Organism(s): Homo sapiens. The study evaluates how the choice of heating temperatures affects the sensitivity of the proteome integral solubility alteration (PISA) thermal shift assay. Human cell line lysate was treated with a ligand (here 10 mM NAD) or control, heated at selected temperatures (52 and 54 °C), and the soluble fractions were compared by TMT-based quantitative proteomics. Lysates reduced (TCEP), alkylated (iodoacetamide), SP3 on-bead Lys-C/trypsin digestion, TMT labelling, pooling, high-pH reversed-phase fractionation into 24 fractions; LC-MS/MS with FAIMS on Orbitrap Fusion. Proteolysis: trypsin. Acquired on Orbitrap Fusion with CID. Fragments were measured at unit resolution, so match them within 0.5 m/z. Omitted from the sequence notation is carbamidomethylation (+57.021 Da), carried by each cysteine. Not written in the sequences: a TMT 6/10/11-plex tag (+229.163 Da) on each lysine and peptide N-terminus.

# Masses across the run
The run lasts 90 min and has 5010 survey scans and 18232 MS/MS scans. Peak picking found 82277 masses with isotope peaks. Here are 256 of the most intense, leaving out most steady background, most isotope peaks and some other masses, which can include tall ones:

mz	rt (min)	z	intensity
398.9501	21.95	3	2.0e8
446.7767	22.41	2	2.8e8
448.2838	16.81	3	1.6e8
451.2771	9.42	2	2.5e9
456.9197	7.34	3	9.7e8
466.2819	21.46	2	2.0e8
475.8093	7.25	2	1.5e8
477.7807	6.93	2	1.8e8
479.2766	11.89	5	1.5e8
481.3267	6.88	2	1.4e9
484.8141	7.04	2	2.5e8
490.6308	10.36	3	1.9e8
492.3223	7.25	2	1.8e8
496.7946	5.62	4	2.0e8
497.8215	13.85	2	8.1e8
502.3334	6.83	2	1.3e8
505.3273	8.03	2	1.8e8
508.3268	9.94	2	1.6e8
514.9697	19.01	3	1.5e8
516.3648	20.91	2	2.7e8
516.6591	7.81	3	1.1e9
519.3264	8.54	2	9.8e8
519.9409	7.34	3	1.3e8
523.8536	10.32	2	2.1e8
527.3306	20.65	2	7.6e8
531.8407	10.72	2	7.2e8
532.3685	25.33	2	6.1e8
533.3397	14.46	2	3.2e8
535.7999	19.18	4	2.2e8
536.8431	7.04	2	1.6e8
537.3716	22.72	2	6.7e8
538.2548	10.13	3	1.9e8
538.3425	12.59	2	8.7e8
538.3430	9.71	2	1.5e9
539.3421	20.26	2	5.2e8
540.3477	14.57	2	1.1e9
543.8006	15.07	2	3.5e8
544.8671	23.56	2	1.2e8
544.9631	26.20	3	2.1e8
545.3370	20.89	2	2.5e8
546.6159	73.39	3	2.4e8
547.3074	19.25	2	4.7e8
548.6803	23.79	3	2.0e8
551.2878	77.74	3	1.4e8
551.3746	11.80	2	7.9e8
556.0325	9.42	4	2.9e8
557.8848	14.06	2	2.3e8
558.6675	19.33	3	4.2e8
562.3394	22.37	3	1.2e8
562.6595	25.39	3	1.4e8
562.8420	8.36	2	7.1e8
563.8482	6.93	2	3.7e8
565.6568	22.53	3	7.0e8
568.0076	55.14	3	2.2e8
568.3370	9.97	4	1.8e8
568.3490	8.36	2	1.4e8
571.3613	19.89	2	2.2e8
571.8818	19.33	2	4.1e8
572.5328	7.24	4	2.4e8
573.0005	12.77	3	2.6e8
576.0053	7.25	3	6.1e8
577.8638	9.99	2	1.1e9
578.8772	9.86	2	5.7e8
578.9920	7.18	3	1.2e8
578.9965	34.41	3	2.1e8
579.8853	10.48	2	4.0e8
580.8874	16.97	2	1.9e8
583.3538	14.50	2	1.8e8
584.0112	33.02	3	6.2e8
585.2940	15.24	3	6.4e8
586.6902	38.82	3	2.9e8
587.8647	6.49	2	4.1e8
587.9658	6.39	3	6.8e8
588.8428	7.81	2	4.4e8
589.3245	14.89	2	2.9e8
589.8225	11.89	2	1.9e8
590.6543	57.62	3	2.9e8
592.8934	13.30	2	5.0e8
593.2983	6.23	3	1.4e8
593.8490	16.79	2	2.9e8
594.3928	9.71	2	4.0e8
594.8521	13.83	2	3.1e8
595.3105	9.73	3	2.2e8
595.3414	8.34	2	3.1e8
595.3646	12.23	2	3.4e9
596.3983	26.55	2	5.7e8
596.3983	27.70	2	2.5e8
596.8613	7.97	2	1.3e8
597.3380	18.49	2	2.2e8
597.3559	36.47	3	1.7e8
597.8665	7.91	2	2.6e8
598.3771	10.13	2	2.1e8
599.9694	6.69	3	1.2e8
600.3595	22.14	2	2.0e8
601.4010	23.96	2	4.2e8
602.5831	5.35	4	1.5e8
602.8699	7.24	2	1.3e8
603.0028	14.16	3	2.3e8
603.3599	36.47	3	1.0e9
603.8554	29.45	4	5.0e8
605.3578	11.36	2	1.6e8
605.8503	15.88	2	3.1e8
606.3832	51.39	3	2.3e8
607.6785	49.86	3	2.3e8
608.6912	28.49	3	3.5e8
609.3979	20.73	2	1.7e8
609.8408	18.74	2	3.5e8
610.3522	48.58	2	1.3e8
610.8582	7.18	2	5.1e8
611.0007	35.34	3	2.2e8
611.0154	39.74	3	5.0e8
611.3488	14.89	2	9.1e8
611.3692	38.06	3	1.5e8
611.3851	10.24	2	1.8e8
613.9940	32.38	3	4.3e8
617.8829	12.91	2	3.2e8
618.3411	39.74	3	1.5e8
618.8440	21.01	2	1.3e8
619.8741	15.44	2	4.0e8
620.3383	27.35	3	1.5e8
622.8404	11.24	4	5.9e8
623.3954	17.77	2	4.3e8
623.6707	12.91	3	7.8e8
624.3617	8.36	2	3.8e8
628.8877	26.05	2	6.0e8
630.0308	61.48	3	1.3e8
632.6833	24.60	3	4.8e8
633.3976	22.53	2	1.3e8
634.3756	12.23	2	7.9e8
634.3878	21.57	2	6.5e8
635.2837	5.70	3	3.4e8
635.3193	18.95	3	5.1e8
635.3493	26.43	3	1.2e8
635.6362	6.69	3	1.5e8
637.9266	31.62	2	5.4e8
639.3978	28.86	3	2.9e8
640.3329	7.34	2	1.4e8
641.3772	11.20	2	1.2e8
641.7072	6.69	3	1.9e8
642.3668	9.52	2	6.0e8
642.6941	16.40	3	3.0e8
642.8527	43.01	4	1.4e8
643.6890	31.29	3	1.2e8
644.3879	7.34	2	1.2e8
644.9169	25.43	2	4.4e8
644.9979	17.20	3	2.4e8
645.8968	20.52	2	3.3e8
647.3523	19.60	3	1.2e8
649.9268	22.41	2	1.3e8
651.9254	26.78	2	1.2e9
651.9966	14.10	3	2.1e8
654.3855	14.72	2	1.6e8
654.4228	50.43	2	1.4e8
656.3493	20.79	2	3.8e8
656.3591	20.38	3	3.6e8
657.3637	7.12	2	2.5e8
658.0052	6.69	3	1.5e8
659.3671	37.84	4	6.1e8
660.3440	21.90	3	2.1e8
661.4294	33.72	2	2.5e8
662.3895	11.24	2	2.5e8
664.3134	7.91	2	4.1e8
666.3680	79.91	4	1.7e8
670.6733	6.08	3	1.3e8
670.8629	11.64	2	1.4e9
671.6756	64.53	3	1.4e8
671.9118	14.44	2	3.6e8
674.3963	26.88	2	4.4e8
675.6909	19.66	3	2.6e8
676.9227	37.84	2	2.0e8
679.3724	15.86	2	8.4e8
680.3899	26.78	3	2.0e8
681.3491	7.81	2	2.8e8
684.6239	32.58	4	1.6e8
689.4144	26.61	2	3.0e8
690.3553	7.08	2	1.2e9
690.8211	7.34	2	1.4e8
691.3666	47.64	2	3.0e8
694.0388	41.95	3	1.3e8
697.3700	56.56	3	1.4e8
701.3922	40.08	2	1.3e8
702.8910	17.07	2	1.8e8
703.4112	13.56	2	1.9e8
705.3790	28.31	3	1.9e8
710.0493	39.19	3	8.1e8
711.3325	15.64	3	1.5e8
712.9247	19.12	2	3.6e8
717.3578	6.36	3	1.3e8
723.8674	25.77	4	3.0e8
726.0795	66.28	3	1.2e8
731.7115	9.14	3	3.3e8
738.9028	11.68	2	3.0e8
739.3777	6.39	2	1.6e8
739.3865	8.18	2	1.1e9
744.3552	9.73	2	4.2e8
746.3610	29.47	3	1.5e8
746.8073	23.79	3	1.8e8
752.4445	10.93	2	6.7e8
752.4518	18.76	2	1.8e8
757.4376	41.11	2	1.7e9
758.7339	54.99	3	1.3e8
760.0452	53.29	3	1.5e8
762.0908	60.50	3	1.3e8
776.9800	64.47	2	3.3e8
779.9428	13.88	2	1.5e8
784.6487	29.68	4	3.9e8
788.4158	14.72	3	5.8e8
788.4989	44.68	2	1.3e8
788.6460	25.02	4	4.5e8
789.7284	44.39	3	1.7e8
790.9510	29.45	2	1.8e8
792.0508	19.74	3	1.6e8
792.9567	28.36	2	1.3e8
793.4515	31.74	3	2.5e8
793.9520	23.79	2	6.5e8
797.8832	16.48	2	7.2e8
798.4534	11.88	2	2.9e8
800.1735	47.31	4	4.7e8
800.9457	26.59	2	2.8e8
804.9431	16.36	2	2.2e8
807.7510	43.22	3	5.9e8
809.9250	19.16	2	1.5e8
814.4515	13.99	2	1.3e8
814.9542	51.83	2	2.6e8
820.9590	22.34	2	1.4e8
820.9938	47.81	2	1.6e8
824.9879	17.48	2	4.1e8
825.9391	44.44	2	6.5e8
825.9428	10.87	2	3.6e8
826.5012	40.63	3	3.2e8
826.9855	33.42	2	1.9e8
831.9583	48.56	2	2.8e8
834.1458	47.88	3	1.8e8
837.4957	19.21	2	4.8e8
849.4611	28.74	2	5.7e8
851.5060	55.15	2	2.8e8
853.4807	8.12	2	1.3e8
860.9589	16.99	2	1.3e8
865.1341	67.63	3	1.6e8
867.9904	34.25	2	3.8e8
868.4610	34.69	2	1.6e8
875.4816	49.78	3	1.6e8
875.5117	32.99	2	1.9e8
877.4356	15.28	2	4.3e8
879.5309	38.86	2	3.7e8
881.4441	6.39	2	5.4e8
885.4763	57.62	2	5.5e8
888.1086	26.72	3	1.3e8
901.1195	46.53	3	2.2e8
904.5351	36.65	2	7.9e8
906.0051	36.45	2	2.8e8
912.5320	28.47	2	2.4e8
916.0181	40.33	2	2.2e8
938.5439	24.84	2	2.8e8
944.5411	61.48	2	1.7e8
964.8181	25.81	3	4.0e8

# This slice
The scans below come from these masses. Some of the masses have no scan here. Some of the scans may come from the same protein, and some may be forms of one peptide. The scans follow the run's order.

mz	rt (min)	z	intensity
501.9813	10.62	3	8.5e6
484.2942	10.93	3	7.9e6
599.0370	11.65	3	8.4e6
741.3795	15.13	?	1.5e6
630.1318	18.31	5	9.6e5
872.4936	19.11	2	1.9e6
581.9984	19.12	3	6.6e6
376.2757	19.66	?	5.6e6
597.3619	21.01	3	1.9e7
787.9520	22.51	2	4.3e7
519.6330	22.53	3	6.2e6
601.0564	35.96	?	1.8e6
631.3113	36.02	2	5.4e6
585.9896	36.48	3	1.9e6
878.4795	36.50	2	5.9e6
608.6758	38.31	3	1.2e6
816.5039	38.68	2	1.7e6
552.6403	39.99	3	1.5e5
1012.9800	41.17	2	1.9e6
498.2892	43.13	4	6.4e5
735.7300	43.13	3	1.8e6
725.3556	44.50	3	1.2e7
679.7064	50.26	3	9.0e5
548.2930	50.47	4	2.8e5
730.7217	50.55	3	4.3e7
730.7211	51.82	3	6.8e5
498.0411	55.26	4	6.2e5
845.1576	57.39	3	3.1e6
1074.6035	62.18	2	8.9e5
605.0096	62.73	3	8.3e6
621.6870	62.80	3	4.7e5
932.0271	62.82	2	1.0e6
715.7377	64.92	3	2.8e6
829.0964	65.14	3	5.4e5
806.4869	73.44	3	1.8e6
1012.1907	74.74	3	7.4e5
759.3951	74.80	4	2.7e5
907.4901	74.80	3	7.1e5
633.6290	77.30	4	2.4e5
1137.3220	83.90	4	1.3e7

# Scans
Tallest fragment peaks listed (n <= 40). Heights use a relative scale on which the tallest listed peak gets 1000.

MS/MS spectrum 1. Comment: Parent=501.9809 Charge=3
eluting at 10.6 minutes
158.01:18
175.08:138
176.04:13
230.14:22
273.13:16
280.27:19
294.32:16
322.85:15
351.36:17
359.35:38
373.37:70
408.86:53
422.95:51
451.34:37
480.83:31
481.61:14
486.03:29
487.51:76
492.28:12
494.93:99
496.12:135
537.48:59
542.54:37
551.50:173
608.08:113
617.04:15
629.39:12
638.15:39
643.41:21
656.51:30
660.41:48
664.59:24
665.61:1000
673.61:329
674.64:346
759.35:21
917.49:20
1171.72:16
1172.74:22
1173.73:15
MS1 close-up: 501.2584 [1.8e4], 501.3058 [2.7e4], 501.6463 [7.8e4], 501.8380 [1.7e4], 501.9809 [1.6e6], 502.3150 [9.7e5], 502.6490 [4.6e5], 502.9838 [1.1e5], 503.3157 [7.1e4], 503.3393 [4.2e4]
Best hit: KGTVGSILDR (prob. 0.99)
From: ATP-binding cassette sub-family E member 1 (ABCE1, P61221)
Identified fragments:
665.61  b9++
551.50  b7++
175.08  y1
496.12  precursor-H2O+++
608.08  b8++
494.93  b6++
373.37  b3++
422.95  b4++
660.41  y6
451.34  b5++
542.54  b7-H2O++
656.51  b9-H2O++
486.03  b6-H2O++
643.41  y6-NH3
759.35  y7
917.49  y9

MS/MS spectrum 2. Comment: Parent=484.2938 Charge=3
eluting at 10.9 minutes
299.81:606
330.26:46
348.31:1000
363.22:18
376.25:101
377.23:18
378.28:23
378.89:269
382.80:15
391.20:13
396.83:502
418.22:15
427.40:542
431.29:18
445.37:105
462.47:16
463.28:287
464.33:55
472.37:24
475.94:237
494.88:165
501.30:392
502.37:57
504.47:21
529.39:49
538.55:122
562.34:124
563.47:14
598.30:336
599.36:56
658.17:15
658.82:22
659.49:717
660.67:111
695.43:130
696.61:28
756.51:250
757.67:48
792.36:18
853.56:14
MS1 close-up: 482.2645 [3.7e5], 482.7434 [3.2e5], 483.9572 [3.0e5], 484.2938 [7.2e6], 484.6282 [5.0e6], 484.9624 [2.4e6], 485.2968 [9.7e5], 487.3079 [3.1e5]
Best hit: DVGPPPPVSK (prob. 0.99)
From: Pyruvate dehydrogenase protein X component, mitochondrial (PDHX, O00330)
Identified fragments:
348.31  b5++
659.49  y4
299.81  b4++
427.40  y6++
396.83  b6++
501.30  b3
598.30  b4
463.28  y2
378.89  y5++
756.51  y5
475.94  y7++
494.88  b8++
695.43  b5
562.34  y3
538.55  b9++
660.67  y4 isotope
445.37  b7++ or y2-H2O
376.25  y1
502.37  b3 isotope
599.36  b4 isotope
464.33  y2 isotope
529.39  b9-H2O++
757.67  y5 isotope
330.26  y4++
696.61  b5 isotope
504.47  y8++
377.23  y1 isotope
853.56  y6
563.47  y3 isotope

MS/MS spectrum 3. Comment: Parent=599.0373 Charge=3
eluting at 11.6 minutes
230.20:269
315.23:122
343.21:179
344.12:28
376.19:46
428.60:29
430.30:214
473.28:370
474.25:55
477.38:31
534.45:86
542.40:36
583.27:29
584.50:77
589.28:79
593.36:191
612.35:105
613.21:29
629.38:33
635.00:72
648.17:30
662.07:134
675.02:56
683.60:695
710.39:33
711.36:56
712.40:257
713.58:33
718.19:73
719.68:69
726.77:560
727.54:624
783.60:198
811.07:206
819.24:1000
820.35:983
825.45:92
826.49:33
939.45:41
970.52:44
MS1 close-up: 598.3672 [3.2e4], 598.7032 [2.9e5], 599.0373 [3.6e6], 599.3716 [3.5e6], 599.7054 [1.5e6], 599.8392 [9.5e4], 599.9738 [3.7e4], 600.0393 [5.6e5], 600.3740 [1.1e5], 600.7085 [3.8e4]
Best hit: ISPGQINQVRPK (prob. 0.99)
From: Protein Mdm4 (MDM4, O15151)
Identified fragments:
683.60  y10++
726.77  y11++
473.28  y2
712.40  b5
430.30  b2
593.36  precursor-H2O+++
343.21  b1
662.07  b10++
315.23  a1 or y3++
612.35  y3-NH3
825.45  b6
534.45  b8++
635.00  y9++
711.36  y4-NH3
474.25  y2 isotope
376.19  y1
970.52  y6
939.45  b7
542.40  y7++
629.38  y3
826.49  b6 isotope
713.58  b5 isotope
613.21  y3-NH3 isotope

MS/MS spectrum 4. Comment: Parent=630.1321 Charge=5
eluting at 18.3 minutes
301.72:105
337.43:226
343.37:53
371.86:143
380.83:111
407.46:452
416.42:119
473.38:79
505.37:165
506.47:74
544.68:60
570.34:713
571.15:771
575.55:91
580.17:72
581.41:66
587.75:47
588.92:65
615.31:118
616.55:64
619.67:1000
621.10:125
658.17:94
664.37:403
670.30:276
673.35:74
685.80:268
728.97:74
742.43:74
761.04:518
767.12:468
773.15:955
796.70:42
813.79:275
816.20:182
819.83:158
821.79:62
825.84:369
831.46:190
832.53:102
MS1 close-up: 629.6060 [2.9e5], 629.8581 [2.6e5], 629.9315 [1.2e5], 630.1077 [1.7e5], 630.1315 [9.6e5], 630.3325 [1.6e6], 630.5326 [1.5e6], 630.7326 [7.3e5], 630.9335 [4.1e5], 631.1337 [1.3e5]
Best hit: FQPASAPAEDCISSSTEPKPDPK (prob. 0.90)
From: Cytoskeleton-associated protein 5 (CKAP5, Q14008)
Identified fragments:
570.34  y6++ or y3-H2O
825.84  y19+++
685.80  y8++ or y4
337.43  b4++
831.46  b6
816.20  y11++
505.37  b2
416.42  b6++
832.53  b6 isotope
473.38  y2
742.43  b5-H2O
673.35  b4
728.97  y9++
506.47  b2 isotope
343.37  y4++
796.70  y18+++

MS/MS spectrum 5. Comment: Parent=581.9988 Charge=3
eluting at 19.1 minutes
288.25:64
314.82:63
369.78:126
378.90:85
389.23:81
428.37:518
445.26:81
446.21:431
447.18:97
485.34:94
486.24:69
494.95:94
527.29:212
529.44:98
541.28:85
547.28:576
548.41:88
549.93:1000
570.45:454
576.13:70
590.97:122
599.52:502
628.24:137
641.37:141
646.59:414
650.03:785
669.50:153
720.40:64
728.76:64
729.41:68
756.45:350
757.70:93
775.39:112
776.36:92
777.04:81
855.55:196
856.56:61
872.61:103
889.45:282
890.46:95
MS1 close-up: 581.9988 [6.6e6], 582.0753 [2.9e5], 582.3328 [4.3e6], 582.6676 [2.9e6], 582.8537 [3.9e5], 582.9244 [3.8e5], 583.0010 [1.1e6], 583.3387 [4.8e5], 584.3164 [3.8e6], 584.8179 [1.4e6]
Best hit: TPVTQVNEVTGTLR (prob. 0.99)
From: Large ribosomal subunit protein mL49 (MRPL49, Q13405)
Identified fragments:
549.93  b8++
650.03  b10++
547.28  y5
428.37  b2 or b6++
599.52  b9++
446.21  y4
756.45  b5
889.45  y8
527.29  b3
855.55  b6
669.50  b11-H2O++
775.39  y7
447.18  y4 isotope
890.46  y8 isotope
485.34  b7++
494.95  y9++
548.41  y5 isotope
445.26  y8++
389.23  y3
576.13  precursor-H2O+++
728.76  b12++
288.25  y2
856.56  b6 isotope

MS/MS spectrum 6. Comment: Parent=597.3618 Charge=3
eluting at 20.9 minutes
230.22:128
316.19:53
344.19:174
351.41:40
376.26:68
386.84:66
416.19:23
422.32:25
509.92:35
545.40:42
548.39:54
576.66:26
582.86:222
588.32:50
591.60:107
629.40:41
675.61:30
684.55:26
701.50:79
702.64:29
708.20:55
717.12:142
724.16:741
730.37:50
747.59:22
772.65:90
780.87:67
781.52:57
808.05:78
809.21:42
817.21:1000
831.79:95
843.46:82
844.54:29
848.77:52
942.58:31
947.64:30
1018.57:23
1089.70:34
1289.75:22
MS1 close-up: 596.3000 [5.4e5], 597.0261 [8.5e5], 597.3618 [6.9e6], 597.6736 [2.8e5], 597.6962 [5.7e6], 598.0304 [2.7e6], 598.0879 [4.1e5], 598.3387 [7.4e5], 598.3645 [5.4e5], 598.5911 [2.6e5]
Best hit: NPFLAAVTTNRK (prob. 0.99)
From: NADPH--cytochrome P450 reductase (POR, P16435)
Identified fragments:
724.16  y11++
344.19  b1
591.60  precursor-H2O+++
843.46  b6
701.50  b4
376.26  y1
316.19  a1
730.37  y4-NH3
588.32  b3
545.40  y8++
629.40  y3-NH3
509.92  y7++
1089.70  y8
942.58  b7
675.61  y10++
947.64  y6
844.54  b6 isotope
702.64  b4 isotope
422.32  b6++
1018.57  y7
747.59  y4

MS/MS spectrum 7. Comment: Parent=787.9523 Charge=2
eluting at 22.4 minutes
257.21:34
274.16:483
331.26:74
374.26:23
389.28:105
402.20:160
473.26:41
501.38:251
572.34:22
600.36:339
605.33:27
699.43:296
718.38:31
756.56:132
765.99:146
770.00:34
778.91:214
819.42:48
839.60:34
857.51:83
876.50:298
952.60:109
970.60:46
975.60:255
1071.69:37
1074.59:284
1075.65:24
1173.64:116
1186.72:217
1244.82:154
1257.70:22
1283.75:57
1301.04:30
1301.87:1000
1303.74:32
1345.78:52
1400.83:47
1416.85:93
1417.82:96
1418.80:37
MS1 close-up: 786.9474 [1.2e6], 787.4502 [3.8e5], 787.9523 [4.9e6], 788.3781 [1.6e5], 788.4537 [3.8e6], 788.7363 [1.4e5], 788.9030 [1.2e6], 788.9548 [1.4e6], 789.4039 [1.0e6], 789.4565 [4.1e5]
Best hit: TAVVVGTITDDVR (prob. 0.99)
From: Large ribosomal subunit protein eL18 (RPL18, Q07020)
Identified fragments:
1301.87  b11
274.16  y2
600.36  b4
876.50  y8
699.43  b5
1074.59  y10
975.60  y9
501.38  b3
1186.72  b10
778.91  precursor-H2O++
402.20  b2
1244.82  y12
756.56  b6
1173.64  y11
952.60  b8-H2O
389.28  y3
857.51  b7
331.26  b1
1283.75  b11-H2O
819.42  y7
1400.83  b12
970.60  b8
473.26  a3
1071.69  b9
257.21  y2-NH3
839.60  b7-H2O
718.38  y6
605.33  y5
1075.65  y10 isotope
374.26  a2
572.34  a4

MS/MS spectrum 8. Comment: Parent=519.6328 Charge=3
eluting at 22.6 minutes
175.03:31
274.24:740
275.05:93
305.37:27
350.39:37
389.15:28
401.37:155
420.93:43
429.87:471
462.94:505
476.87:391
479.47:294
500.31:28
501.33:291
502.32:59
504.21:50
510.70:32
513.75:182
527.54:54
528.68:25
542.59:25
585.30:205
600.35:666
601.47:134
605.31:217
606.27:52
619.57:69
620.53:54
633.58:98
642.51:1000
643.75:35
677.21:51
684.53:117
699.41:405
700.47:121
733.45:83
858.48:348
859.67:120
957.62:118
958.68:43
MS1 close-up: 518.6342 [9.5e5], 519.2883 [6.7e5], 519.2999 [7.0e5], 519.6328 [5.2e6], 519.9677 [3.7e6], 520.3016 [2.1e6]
Relative to scan 7, this peptide measures about 18.01 Da lighter. The peaks in common include that scan's b3, b4, b5, y2, y3 and y5. Moved by the same mass: scan 7's y8 to 858.48, y9 to 957.62.
Best hit: TAVVVGT[Dehydrated]ITDDVR (prob. 0.85); else something else (prob. 0.15)
From: Large ribosomal subunit protein eL18 (RPL18, Q07020)
Identified fragments:
642.51  b11++
274.24  y2
600.35  b4
429.87  y8++
699.41  b5
476.87  b8++
858.48  y8
479.47  y9++
501.33  b3
605.31  y5
585.30  b10++
513.75  precursor-H2O+++
401.37  y7++
601.47  b4 isotope
700.47  b5 isotope
859.67  y8 isotope
957.62  y9
633.58  b11-H2O++
502.32  b3 isotope
527.54  b9++
606.27  y5 isotope
504.21  y4
958.68  y9 isotope
175.03  y1
389.15  y3

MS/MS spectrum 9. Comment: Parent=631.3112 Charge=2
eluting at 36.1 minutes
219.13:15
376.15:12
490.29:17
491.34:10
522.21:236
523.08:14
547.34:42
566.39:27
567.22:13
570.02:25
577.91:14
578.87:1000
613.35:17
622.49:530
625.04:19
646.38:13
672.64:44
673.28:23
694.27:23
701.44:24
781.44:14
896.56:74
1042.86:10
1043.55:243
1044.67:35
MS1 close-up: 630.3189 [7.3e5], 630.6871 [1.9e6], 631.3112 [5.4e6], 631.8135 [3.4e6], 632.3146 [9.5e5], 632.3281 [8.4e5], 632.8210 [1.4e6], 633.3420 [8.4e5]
Best hit: TTDFSDFLS (prob. 0.99)
From: Cysteine and histidine-rich domain-containing protein 1 (CHORDC1, Q9UHD1)
Identified fragments:
622.49  precursor-H2O++
1043.55  b7
896.56  b6
547.34  b3
1044.67  b7 isotope
694.27  b4
219.13  y2
781.44  b5

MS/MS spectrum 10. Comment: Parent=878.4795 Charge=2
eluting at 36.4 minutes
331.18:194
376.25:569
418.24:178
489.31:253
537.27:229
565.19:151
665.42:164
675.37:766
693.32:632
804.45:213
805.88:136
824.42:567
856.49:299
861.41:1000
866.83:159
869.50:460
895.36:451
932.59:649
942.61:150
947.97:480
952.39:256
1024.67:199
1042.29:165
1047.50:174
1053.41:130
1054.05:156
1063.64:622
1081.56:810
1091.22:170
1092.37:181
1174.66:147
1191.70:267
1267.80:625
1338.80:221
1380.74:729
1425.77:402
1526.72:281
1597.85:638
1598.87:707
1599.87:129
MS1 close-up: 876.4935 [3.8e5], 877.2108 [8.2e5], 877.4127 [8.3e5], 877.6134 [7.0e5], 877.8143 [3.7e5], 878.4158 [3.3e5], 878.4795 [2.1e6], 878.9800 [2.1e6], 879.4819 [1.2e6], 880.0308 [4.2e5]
Best hit: TSFQMAGEWLK (prob. 0.99)
From: Exportin-5 (XPO5, Q9HAV4)
Identified fragments:
861.41  y5
1081.56  b8
675.37  y3
1380.74  b10
932.59  y6
693.32  b4
1267.80  b9
1063.64  y7
376.25  y1
824.42  b5
869.50  precursor-H2O++
895.36  b6
1425.77  y10
1191.70  y8
952.39  b7
489.31  y2
537.27  a3
1338.80  y9
804.45  y4
331.18  b1
418.24  b2
665.42  a4
565.19  b3
1174.66  y8-NH3

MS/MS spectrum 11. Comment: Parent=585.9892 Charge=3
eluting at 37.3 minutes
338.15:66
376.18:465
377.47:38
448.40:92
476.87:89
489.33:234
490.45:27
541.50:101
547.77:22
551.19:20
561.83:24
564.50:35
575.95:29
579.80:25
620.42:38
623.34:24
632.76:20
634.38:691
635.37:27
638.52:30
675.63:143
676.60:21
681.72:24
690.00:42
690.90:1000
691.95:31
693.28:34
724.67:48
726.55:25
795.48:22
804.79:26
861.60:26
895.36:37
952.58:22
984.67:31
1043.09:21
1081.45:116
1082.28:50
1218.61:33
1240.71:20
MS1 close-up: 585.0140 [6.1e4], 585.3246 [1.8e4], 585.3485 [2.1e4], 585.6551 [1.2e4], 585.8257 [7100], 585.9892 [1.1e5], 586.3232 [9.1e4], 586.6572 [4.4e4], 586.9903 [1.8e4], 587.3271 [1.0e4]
The same neutral mass as scan 10, in a different charge state. Recurring here: that scan's b4, b6, b8, y1 and y2.
Best hit: TSFQMAGEWLK (prob. 0.99)
From: Exportin-5 (XPO5, Q9HAV4)
Identified fragments:
690.90  b10++
634.38  b9++
376.18  y1
489.33  y2
1081.45  b8
541.50  b8++
448.40  b6++
476.87  b7++
338.15  y3++
1082.28  b8 isotope
895.36  b6
693.28  b4
490.45  y2 isotope

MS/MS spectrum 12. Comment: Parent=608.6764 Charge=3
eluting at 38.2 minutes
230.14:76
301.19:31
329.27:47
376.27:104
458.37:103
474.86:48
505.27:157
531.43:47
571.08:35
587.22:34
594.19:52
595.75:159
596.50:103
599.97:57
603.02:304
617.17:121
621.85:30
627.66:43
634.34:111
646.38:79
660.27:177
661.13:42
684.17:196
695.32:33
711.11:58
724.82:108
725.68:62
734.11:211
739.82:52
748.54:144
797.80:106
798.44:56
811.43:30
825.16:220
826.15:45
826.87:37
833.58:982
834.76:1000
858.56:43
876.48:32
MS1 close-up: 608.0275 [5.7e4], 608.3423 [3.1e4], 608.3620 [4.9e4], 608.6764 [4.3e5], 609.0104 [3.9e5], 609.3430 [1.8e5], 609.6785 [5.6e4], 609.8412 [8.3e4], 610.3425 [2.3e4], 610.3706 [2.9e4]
Best hit: VELLNQLEEEK + a sodium ion in place of a proton (+21.982 Da) (site open) (prob. 0.90)
From: CAP-Gly domain-containing linker protein 1 (CLIP1, P30622)
Identified fragments:
603.02  precursor-H2O+++
684.17  y9++
660.27  b9++
595.75  b8++
505.27  y2
748.54  y10++
634.34  y3
724.82  b10++
376.27  y1
458.37  b2
798.44  b5
329.27  b1
301.19  a1

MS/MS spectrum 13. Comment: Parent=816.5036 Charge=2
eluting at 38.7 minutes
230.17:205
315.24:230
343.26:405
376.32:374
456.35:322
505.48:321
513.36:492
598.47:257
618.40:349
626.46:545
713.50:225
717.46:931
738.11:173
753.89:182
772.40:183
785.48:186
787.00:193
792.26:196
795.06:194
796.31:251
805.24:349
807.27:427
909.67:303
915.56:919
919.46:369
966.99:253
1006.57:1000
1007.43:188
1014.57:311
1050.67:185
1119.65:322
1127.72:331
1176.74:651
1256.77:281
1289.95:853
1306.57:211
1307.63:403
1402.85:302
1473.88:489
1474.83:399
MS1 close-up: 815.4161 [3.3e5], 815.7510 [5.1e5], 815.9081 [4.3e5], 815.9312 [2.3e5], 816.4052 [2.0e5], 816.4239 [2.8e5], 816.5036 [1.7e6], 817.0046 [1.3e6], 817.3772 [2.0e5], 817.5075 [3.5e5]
Best hit: LLGISSDVIEK (prob. 0.99)
From: Gastrotropin (FABP6, P51161)
Identified fragments:
1006.57  y7
717.46  y4
915.56  b7
1289.95  y10
1176.74  y9
626.46  b4
513.36  b3
807.27  precursor-H2O++
343.26  b1
376.32  y1
919.46  y6
618.40  y3
1127.72  b9
456.35  b2
1119.65  y8
505.48  y2
1014.57  b8
1256.77  b10
598.47  a4
315.24  a1
713.50  b5
1007.43  y7 isotope

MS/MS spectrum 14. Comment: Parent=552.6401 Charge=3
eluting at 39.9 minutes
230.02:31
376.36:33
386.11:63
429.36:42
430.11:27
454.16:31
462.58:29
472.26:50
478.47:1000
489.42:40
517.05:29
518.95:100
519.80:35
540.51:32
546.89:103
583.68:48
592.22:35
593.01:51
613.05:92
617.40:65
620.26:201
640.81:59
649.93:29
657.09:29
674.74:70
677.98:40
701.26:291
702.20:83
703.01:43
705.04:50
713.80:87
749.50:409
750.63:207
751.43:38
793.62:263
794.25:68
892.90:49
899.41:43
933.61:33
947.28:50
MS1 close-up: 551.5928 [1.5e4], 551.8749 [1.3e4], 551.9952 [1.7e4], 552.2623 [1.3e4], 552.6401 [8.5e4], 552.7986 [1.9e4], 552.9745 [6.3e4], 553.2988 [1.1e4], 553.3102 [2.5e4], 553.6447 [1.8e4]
Best hit: LENDIAEIMK plus a sodium ion in place of a proton (+21.982 Da), site not determined (prob. 0.90)
From: CAP-Gly domain-containing linker protein 1 (CLIP1, P30622)
Identified fragments:
478.47  y6++
701.26  b4
620.26  y3
546.89  precursor-H2O+++
518.95  b7++
702.20  b4 isotope
386.11  y4++
640.81  b9++
593.01  y8++
472.26  b2
376.36  y1
454.16  b2-H2O

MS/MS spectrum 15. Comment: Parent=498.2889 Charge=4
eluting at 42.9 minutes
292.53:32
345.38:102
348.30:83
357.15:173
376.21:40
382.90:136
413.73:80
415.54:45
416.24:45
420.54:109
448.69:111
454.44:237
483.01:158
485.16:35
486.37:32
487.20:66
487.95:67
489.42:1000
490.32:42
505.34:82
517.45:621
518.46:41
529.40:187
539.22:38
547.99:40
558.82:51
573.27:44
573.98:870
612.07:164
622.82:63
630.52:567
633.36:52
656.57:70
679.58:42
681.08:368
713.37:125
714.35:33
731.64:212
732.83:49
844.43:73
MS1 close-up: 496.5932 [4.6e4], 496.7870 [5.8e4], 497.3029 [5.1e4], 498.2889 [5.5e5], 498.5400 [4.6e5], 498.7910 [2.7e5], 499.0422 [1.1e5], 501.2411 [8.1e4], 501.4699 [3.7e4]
Best hit: not identified

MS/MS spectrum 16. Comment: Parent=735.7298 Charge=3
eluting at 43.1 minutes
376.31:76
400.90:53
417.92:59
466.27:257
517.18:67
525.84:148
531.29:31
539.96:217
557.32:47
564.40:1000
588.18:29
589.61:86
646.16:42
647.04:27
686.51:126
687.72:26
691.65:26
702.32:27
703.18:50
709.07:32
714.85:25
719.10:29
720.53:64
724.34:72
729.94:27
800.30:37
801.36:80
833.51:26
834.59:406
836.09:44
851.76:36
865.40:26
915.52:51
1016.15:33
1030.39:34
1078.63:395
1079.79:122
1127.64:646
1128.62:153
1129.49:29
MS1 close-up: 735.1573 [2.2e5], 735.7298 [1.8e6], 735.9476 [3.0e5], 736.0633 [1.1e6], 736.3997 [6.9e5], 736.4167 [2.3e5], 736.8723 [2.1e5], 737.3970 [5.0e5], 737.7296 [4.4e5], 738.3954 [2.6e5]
Best hit: TLLYNPFPPTNESDVIR (prob. 0.90)
From: U3 small nucleolar RNA-associated protein 4 homolog (UTP4, Q969X6)
Identified fragments:
564.40  y10++
1127.64  y10
834.59  b5
1078.63  b7
466.27  b6++
539.96  b7++
1128.62  y10 isotope
686.51  y12++
1079.79  b7 isotope
720.53  b4
915.52  y8-H2O
557.32  b3
1016.15  b16++

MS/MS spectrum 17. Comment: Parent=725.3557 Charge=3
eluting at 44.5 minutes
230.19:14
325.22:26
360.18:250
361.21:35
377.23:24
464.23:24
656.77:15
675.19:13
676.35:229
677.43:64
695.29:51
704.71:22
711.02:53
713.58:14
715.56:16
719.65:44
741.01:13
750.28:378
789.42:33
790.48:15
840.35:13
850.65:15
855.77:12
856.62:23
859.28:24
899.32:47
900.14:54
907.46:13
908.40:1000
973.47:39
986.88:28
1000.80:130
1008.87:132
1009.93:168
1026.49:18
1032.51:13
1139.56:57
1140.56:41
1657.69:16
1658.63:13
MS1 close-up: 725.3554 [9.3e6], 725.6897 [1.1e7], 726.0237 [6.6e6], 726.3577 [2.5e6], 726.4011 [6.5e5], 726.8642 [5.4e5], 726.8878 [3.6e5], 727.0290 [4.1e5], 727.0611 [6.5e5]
Best hit: FSPDLWGVSVCTVDGQR with a sodium ion in place of a proton (+21.982 Da) (unlocalised) (prob. 0.40); else something else (prob. 0.60)
From: Glutaminase kidney isoform, mitochondrial (GLS, O94925), if the peptide is right
Identified fragments:
908.40  b14++
750.28  y13++
360.18  y3
676.35  b4
1000.80  b16++
677.43  b4 isotope
719.65  precursor-H2O+++
361.21  y3 isotope
789.42  b5
377.23  b1
464.23  b2
790.48  b5 isotope
1032.51  b7

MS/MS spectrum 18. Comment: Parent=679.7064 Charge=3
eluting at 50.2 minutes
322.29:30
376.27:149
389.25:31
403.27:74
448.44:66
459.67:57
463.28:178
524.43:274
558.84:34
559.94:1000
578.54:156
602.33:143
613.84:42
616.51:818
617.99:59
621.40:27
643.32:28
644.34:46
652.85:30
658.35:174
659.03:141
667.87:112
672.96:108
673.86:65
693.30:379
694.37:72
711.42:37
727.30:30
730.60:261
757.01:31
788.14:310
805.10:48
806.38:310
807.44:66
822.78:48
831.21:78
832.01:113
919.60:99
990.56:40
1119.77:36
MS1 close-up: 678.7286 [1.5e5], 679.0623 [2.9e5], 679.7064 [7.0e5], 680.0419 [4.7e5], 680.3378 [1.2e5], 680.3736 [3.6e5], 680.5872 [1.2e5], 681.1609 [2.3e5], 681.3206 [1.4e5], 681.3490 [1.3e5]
Best hit: FGFSHLEALLDDSK (prob. 0.99)
From: Ubiquitin thioesterase OTUB1 (OTUB1, Q96FW1)
Identified fragments:
559.94  b8++
616.51  b9++
693.30  y4
788.14  b12++
806.38  y5
524.43  b7++
730.60  b11++
463.28  y2
376.27  y1
672.96  b10++
919.60  y6
403.27  b5++
694.37  y4 isotope
807.44  y5 isotope
990.56  y7

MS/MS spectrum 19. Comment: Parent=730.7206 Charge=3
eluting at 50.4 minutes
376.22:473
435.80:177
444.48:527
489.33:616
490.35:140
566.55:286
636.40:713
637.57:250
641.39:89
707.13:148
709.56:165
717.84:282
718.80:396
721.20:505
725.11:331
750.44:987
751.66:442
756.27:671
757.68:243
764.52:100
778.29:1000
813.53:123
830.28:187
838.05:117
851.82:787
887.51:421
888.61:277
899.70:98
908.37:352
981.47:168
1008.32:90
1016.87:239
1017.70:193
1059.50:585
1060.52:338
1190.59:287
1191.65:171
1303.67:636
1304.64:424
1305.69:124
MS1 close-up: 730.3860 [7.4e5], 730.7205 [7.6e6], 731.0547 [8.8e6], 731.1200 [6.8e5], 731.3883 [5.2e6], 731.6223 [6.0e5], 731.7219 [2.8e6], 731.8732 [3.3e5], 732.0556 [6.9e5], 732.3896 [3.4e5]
Best hit: PGGSLDGMDMLHNFLK (prob. 0.99)
From: Neurolysin, mitochondrial (NLN, Q9BYT8)
Identified fragments:
778.29  b13++
750.44  y4
851.82  b14++
636.40  y3
756.27  b6
1303.67  b11
489.33  y2
1059.50  b9
444.48  y5++
721.20  b12++
376.22  y1
1304.64  b11 isotope
887.51  y5
908.37  b15++
1060.52  b9 isotope
1190.59  b10
566.55  y7++
717.84  y10++
888.61  y5 isotope
637.57  y3 isotope
1191.65  b10 isotope
490.35  y2 isotope
813.53  b7
641.39  b5

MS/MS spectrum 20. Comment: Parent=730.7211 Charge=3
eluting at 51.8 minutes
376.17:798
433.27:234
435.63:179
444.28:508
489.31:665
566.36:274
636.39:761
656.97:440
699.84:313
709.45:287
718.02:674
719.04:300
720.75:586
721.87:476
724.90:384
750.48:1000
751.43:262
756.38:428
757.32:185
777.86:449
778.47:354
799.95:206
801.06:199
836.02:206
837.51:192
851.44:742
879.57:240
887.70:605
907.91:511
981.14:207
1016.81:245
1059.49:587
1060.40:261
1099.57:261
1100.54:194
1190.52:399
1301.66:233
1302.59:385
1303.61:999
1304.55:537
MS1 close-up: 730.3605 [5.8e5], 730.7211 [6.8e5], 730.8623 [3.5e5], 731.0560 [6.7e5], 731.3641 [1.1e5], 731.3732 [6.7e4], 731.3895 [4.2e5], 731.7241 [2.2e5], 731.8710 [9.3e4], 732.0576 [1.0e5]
Same precursor as scan 19. The peaks in common include that scan's y1, y2, y3, y4, y5, y5++, y7++ and y10++.
Best hit: PGGSLDGMDMLHNFLK (prob. 0.99)
From: Neurolysin, mitochondrial (NLN, Q9BYT8)
Identified fragments:
750.48  y4
1303.61  b11
376.17  y1
636.39  y3
851.44  b14++
718.02  y10++
489.31  y2
887.70  y5
1059.49  b9
720.75  b12++
1304.55  b11 isotope
907.91  b15++
444.28  y5++
777.86  b13++
756.38  b6
1190.52  b10
724.90  precursor-H2O+++
566.36  y7++
751.43  y4 isotope
1060.40  b9 isotope
757.32  b6 isotope

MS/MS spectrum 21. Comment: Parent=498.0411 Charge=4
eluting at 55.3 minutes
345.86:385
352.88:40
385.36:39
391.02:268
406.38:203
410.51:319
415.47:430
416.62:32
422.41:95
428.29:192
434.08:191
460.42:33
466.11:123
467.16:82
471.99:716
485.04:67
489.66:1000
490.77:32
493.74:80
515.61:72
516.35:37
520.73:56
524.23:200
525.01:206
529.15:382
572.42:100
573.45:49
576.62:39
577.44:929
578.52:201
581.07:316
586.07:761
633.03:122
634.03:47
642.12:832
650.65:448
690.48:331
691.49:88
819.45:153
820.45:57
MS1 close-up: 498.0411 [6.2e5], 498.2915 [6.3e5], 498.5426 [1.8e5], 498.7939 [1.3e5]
Best hit: ISFLENNLEQLT[Dehydrated]K (prob. 0.65); else ISFLENNLE[Dehydrated]QLTK (prob. 0.20); else something else (prob. 0.15)
From: Kinesin-1 heavy chain (KIF5B, P33176) (or a close relative)
Identified fragments, assuming the first:
577.44  b3
586.07  y8++
471.99  y6++
650.65  y9++
415.47  y5++
529.15  y7++
690.48  b4
581.07  b8++
578.52  b3 isotope
524.23  b7++
819.45  b5
572.42  y3
691.49  b4 isotope
493.74  precursor-H2O++++
820.45  b5 isotope
573.45  y3 isotope

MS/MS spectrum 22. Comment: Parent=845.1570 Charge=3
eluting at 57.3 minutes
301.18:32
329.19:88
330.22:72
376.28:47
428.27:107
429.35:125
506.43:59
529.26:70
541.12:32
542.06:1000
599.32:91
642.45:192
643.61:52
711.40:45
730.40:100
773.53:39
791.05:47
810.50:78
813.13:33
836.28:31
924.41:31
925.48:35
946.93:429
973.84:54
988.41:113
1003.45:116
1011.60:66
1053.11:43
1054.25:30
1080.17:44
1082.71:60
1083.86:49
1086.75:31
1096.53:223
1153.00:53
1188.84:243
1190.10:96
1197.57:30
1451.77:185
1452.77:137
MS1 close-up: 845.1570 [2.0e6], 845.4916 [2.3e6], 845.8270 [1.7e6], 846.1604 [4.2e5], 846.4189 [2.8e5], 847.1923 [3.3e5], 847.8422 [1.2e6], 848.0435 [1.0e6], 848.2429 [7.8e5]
Best hit: ISVLPAYLSYDAPWPVRK (prob. 0.99)
From: Cleavage and polyadenylation specificity factor subunit 1 (CPSF1, Q10570)
Identified fragments:
542.06  y7++
946.93  y14++
1096.53  y17++
642.45  b4
1451.77  b11
1452.77  b11 isotope
1003.45  y15++
599.32  y8++ or y13+++
810.50  b6
529.26  b3
1011.60  y6
1082.71  y7
506.43  y6++
643.61  b4 isotope
1083.86  y7 isotope
376.28  y1
1086.75  b8
1197.57  y8

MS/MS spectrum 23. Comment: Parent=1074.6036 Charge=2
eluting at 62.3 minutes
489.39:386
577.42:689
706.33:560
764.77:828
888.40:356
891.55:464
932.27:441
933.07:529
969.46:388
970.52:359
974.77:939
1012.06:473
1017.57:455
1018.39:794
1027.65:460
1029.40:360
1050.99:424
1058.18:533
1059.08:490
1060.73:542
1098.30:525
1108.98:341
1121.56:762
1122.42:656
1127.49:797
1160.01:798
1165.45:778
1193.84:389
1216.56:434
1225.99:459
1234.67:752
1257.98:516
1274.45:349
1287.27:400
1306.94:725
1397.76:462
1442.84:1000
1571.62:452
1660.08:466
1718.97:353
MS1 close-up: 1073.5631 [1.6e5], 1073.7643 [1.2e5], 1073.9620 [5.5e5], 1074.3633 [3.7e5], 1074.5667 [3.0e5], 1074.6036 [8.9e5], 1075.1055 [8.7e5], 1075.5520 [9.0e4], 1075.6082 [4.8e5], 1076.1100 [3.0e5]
Best hit: SIFEGGATELYYVLK (prob. 0.99)
From: LIM domain-binding protein 1 (LDB1, Q86U70)
Identified fragments:
1442.84  y11
1121.56  b9
1234.67  b10
577.42  b3
1122.42  b9 isotope
706.33  b4
891.55  b7
1397.76  b11
1027.65  y6
489.39  y2
1718.97  y13

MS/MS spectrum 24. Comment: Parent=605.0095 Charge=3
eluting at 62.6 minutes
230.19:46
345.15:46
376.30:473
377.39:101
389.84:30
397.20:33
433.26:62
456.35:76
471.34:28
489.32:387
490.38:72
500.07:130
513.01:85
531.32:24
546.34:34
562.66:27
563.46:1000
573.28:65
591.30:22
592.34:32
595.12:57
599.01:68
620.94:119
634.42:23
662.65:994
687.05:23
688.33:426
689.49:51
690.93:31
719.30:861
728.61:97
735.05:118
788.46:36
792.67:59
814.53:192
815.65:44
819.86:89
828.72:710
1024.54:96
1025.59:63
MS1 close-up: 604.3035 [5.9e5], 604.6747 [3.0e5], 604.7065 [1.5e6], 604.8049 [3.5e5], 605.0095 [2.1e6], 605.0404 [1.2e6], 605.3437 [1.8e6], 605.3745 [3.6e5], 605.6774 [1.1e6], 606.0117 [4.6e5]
Best hit: no confident match

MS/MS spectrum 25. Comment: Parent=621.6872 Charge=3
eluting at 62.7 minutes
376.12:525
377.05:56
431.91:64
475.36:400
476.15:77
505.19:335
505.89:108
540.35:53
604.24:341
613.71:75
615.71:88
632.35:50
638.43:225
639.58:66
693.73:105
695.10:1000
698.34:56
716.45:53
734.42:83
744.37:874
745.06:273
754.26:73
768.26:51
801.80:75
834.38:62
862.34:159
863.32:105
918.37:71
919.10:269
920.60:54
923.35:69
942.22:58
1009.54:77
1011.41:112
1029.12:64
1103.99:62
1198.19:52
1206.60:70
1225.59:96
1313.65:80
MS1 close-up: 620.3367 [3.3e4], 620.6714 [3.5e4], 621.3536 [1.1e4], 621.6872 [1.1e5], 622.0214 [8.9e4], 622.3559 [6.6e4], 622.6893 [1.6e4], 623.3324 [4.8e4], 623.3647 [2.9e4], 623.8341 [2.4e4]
Best hit: LYWAVFSEYVK (prob. 0.99)
From: Dihydroxyacetone phosphate acyltransferase (GNPAT, O15228)
Identified fragments:
695.10  b9++
744.37  b10++
376.12  y1
475.36  y2
604.24  b8-H2O++
505.19  b6++
638.43  y3
862.34  b5
863.32  b5 isotope
1225.59  b8
615.71  precursor-H2O+++
1009.54  b6
639.58  y3 isotope
431.91  b5++
377.05  y1 isotope

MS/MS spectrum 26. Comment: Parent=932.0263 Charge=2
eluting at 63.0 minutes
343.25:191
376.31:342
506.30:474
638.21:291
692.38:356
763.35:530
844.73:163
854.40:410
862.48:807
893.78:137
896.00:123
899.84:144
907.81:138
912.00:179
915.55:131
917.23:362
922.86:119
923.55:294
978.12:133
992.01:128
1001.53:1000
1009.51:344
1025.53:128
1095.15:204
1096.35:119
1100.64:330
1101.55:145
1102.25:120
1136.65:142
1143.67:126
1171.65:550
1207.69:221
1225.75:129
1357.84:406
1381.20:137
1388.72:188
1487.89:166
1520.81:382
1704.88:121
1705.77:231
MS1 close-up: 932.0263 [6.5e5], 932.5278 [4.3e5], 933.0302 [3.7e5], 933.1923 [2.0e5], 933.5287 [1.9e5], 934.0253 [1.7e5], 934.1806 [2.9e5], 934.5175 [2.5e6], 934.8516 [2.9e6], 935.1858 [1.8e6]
The same neutral mass as scan 25, in a different charge state and at about the same time. Recurring here: that scan's b5, b6, b8, y1 and y3.
Best hit: LYWAVFSEYVK (prob. 0.99)
From: Dihydroxyacetone phosphate acyltransferase (GNPAT, O15228)
Identified fragments:
1001.53  y6
862.48  b5
1171.65  y8
763.35  b4
506.30  b2
854.40  y5
1357.84  y9
1520.81  y10
692.38  b3
1009.51  b6
376.31  y1
1100.64  y7
638.21  y3
1207.69  b8-H2O
343.25  b1
1388.72  b9
1487.89  b10
1101.55  y7 isotope
1225.75  b8
922.86  precursor-H2O++

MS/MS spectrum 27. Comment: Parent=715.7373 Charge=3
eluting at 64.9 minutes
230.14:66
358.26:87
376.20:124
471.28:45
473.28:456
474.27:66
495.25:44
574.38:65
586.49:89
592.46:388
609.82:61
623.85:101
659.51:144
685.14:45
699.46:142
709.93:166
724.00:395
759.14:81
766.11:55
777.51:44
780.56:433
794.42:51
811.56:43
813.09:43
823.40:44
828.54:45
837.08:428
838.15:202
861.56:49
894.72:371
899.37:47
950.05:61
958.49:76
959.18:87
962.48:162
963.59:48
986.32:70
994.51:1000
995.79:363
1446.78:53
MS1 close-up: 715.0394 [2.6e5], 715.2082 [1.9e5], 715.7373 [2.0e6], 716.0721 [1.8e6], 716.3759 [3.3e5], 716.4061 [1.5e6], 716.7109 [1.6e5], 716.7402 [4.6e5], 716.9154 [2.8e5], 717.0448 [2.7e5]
Best hit: unidentified

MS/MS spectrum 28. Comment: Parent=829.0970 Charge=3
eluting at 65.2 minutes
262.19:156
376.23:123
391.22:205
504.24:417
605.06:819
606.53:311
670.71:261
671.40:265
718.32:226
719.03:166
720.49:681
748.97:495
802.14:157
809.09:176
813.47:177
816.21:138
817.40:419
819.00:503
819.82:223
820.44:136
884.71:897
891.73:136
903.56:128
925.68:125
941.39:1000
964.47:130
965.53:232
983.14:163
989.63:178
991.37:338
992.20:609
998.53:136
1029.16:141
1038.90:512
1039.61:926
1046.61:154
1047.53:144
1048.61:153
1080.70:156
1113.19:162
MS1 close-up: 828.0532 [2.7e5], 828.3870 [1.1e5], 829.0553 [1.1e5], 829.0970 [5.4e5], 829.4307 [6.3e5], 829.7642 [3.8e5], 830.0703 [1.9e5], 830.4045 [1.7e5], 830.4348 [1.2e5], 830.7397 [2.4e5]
Best hit: SGDTVLYDMEVGSALLTLESR (prob. 0.99)
From: Striatin-4 (STRN4, Q9NRL3)
Identified fragments:
941.39  b16++
884.71  b15++
605.06  y5
720.49  b11++
819.00  b14-H2O++
748.97  b12++
504.24  y4
991.37  b17++
606.53  b9++
670.71  b10++
965.53  b7
718.32  y6
391.22  y3
989.63  y9
813.47  y7-H2O
262.19  y2
1080.70  b8
1046.61  y10

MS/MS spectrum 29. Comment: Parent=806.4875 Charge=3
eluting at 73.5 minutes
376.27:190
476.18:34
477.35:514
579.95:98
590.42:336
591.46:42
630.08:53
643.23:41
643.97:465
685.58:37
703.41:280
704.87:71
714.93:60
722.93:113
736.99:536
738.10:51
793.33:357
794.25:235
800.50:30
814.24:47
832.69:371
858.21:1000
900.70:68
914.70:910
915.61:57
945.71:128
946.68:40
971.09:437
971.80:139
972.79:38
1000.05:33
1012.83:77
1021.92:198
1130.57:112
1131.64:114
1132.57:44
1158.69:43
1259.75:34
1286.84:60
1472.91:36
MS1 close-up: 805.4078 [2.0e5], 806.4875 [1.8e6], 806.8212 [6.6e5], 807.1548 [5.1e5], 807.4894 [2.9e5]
Best hit: EKPTMLQWIELLTK (prob. 0.99)
From: Ubiquitin carboxyl-terminal hydrolase 34 (USP34, Q70CQ2)
Identified fragments:
858.21  b10++
914.70  b11++ or b4
736.99  b8++
477.35  y2
643.97  b7++
971.09  b12++
832.69  y5
793.33  b9++
590.42  y3
703.41  y4
1021.92  b13++ or y13-NH3++
376.27  y1
945.71  y6
1131.64  y7
579.95  b6++
1012.83  b13-H2O++
1286.84  b7
1132.57  y7 isotope
1158.69  b6
591.46  y3 isotope
946.68  y6 isotope
685.58  y4-H2O
1472.91  b8
1259.75  y8

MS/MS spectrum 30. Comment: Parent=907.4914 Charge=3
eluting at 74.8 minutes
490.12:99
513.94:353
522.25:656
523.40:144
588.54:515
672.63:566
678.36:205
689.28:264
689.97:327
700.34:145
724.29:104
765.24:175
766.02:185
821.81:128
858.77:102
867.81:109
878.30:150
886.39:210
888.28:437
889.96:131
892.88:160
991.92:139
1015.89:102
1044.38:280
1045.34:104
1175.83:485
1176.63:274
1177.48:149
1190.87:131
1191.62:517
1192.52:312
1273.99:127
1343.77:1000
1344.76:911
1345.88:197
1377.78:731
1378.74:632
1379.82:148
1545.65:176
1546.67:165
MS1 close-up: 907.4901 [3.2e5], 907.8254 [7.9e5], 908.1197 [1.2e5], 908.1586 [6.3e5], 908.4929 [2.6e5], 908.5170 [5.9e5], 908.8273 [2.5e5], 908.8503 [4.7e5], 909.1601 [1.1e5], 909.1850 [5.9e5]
Best hit: MEPLWTGFWPAPSLSLGVPLHR (prob. 0.99)
From: RUS family member 1 (RUSF1, Q96GQ5)
Identified fragments:
1343.77  y13
1344.76  y13 isotope
1377.78  b9
522.25  y4
1378.74  b9 isotope
672.63  y13++
1191.62  b8
588.54  y11++
1175.83  y11
1192.52  b8 isotope
1044.38  b7
1176.63  y11 isotope
689.28  b9++
886.39  b5
678.36  y6
1545.65  b11
765.24  y14++
1546.67  b11 isotope
878.30  y8
700.34  b4
523.40  y4 isotope
821.81  b12++
1273.99  b21++
867.81  y16++
1045.34  b7 isotope
490.12  b2

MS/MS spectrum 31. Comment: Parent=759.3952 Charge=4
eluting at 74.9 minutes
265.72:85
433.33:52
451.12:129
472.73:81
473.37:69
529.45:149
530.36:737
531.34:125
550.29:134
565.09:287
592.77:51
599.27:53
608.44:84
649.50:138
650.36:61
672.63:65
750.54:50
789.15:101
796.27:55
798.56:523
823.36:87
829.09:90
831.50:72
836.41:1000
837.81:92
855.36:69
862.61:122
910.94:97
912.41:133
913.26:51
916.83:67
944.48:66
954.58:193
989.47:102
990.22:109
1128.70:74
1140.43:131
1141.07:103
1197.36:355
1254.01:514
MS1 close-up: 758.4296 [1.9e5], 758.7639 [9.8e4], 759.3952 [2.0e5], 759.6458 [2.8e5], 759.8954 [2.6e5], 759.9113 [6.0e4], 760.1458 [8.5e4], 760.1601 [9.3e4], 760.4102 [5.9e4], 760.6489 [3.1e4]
Best hit: QTSVADLLASFNDQSTSDYLVVYLR (prob. 0.90)
From: Ubiquitin thioesterase OTUB1 (OTUB1, Q96FW1)
Identified fragments:
565.09  b9++
954.58  b16++
649.50  y5
550.29  y4
451.12  y3
989.47  y17++
910.94  y15++
608.44  b10++
472.73  b7++
1128.70  b9
831.50  b6
944.48  b7
650.36  y5 isotope
796.27  b13++
433.33  y3-H2O

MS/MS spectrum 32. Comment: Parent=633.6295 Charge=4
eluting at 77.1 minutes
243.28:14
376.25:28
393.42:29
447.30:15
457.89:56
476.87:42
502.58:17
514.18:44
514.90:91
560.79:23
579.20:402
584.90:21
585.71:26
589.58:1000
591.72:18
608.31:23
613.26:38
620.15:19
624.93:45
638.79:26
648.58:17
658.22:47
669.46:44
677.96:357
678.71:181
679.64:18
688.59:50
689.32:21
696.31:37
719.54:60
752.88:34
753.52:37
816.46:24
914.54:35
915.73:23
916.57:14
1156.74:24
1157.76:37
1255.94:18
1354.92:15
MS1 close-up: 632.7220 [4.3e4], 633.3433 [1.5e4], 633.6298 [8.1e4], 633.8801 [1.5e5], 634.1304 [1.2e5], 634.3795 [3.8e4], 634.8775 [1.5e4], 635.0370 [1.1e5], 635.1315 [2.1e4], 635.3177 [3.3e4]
Best hit: ILIMDVIEVVPEPGQPLT[Dehydrated]K (prob. 0.30); else ILIMDVIEVVPE[Dehydrated]PGQPLTK (prob. 0.05); else something else (prob. 0.65)
From: Cleavage and polyadenylation specificity factor subunit 1 (CPSF1, Q10570), if the peptide is right
Identified fragments, assuming the first:
589.58  y9++
579.20  b8++ or b14+++
677.96  b10++
688.59  y11++
669.46  y4
914.54  b6
752.88  y12++
376.25  y1
638.79  y10++
1156.74  b8
915.73  b6 isotope
1354.92  b10

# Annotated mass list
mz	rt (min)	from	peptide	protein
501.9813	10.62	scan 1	KGTVGSILDR	ABCE1
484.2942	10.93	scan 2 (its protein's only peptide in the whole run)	DVGPPPPVSK	PDHX (rests on one peptide)
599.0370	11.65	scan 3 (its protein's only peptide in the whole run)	ISPGQINQVRPK	MDM4 (rests on one peptide)
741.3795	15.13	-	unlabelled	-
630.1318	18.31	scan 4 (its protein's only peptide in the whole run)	FQPASAPAEDCISSSTEPKPDPK	CKAP5 (rests on one peptide)
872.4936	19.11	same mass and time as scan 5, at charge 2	TPVTQVNEVTGTLR	MRPL49
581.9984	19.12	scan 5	TPVTQVNEVTGTLR	MRPL49
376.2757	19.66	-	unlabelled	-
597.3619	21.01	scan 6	NPFLAAVTTNRK	POR
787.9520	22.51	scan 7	TAVVVGTITDDVR	RPL18
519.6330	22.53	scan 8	TAVVVGT[Dehydrated]ITDDVR	RPL18
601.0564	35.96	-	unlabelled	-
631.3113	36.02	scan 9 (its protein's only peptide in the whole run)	TTDFSDFLS	CHORDC1 (rests on one peptide)
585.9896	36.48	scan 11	TSFQMAGEWLK	XPO5
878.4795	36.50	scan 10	TSFQMAGEWLK	XPO5
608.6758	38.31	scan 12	VELLNQLEEEK with a sodium ion in place of a proton (+21.982 Da); the site is not settled	CLIP1
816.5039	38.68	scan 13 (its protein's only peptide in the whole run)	LLGISSDVIEK	FABP6 (rests on one peptide)
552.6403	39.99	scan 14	LENDIAEIMK with a sodium ion in place of a proton (+21.982 Da) (unlocalised)	CLIP1
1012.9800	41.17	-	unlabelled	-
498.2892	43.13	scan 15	unlabelled	-
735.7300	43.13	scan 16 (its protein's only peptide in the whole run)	TLLYNPFPPTNESDVIR	UTP4 (rests on one peptide)
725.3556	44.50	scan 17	FSPDLWGVSVCTVDGQR with a sodium ion in place of a proton (+21.982 Da); the site is not settled (only a guess)	GLS, if the peptide is right
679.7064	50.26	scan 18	FGFSHLEALLDDSK	OTUB1
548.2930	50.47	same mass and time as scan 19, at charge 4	PGGSLDGMDMLHNFLK	NLN
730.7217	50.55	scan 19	PGGSLDGMDMLHNFLK	NLN
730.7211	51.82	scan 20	PGGSLDGMDMLHNFLK	NLN
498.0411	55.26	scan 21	ISFLENNLEQLT[Dehydrated]K (site uncertain)	KIF5B (or a close relative)
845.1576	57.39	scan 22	ISVLPAYLSYDAPWPVRK	CPSF1
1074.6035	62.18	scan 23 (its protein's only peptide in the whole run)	SIFEGGATELYYVLK	LDB1 (rests on one peptide)
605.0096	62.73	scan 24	unlabelled	-
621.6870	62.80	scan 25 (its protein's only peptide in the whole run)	LYWAVFSEYVK	GNPAT (rests on one peptide)
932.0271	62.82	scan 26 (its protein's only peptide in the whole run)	LYWAVFSEYVK	GNPAT (rests on one peptide)
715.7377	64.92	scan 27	unlabelled	-
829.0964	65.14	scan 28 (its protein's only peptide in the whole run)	SGDTVLYDMEVGSALLTLESR	STRN4 (rests on one peptide)
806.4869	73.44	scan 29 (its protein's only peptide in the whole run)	EKPTMLQWIELLTK	USP34 (rests on one peptide)
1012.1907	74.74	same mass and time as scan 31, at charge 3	QTSVADLLASFNDQSTSDYLVVYLR	OTUB1
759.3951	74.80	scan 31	QTSVADLLASFNDQSTSDYLVVYLR	OTUB1
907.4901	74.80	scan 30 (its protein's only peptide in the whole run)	MEPLWTGFWPAPSLSLGVPLHR	RUSF1 (rests on one peptide)
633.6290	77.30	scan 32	ILIMDVIEVVPEPGQPLT[Dehydrated]K (only a guess)	CPSF1, if the peptide is right
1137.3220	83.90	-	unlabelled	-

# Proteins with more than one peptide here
- Scans 12 and 14: 2 peptides of CAP-Gly domain-containing linker protein 1 (CLIP1, P30622). These scans cover residues 425-435 and 926-935 of its 1438 residues.
- Scans 18 and 31: 2 peptides of Ubiquitin thioesterase OTUB1 (OTUB1, Q96FW1). These scans cover residues 96-109 and 152-176 of its 271 residues.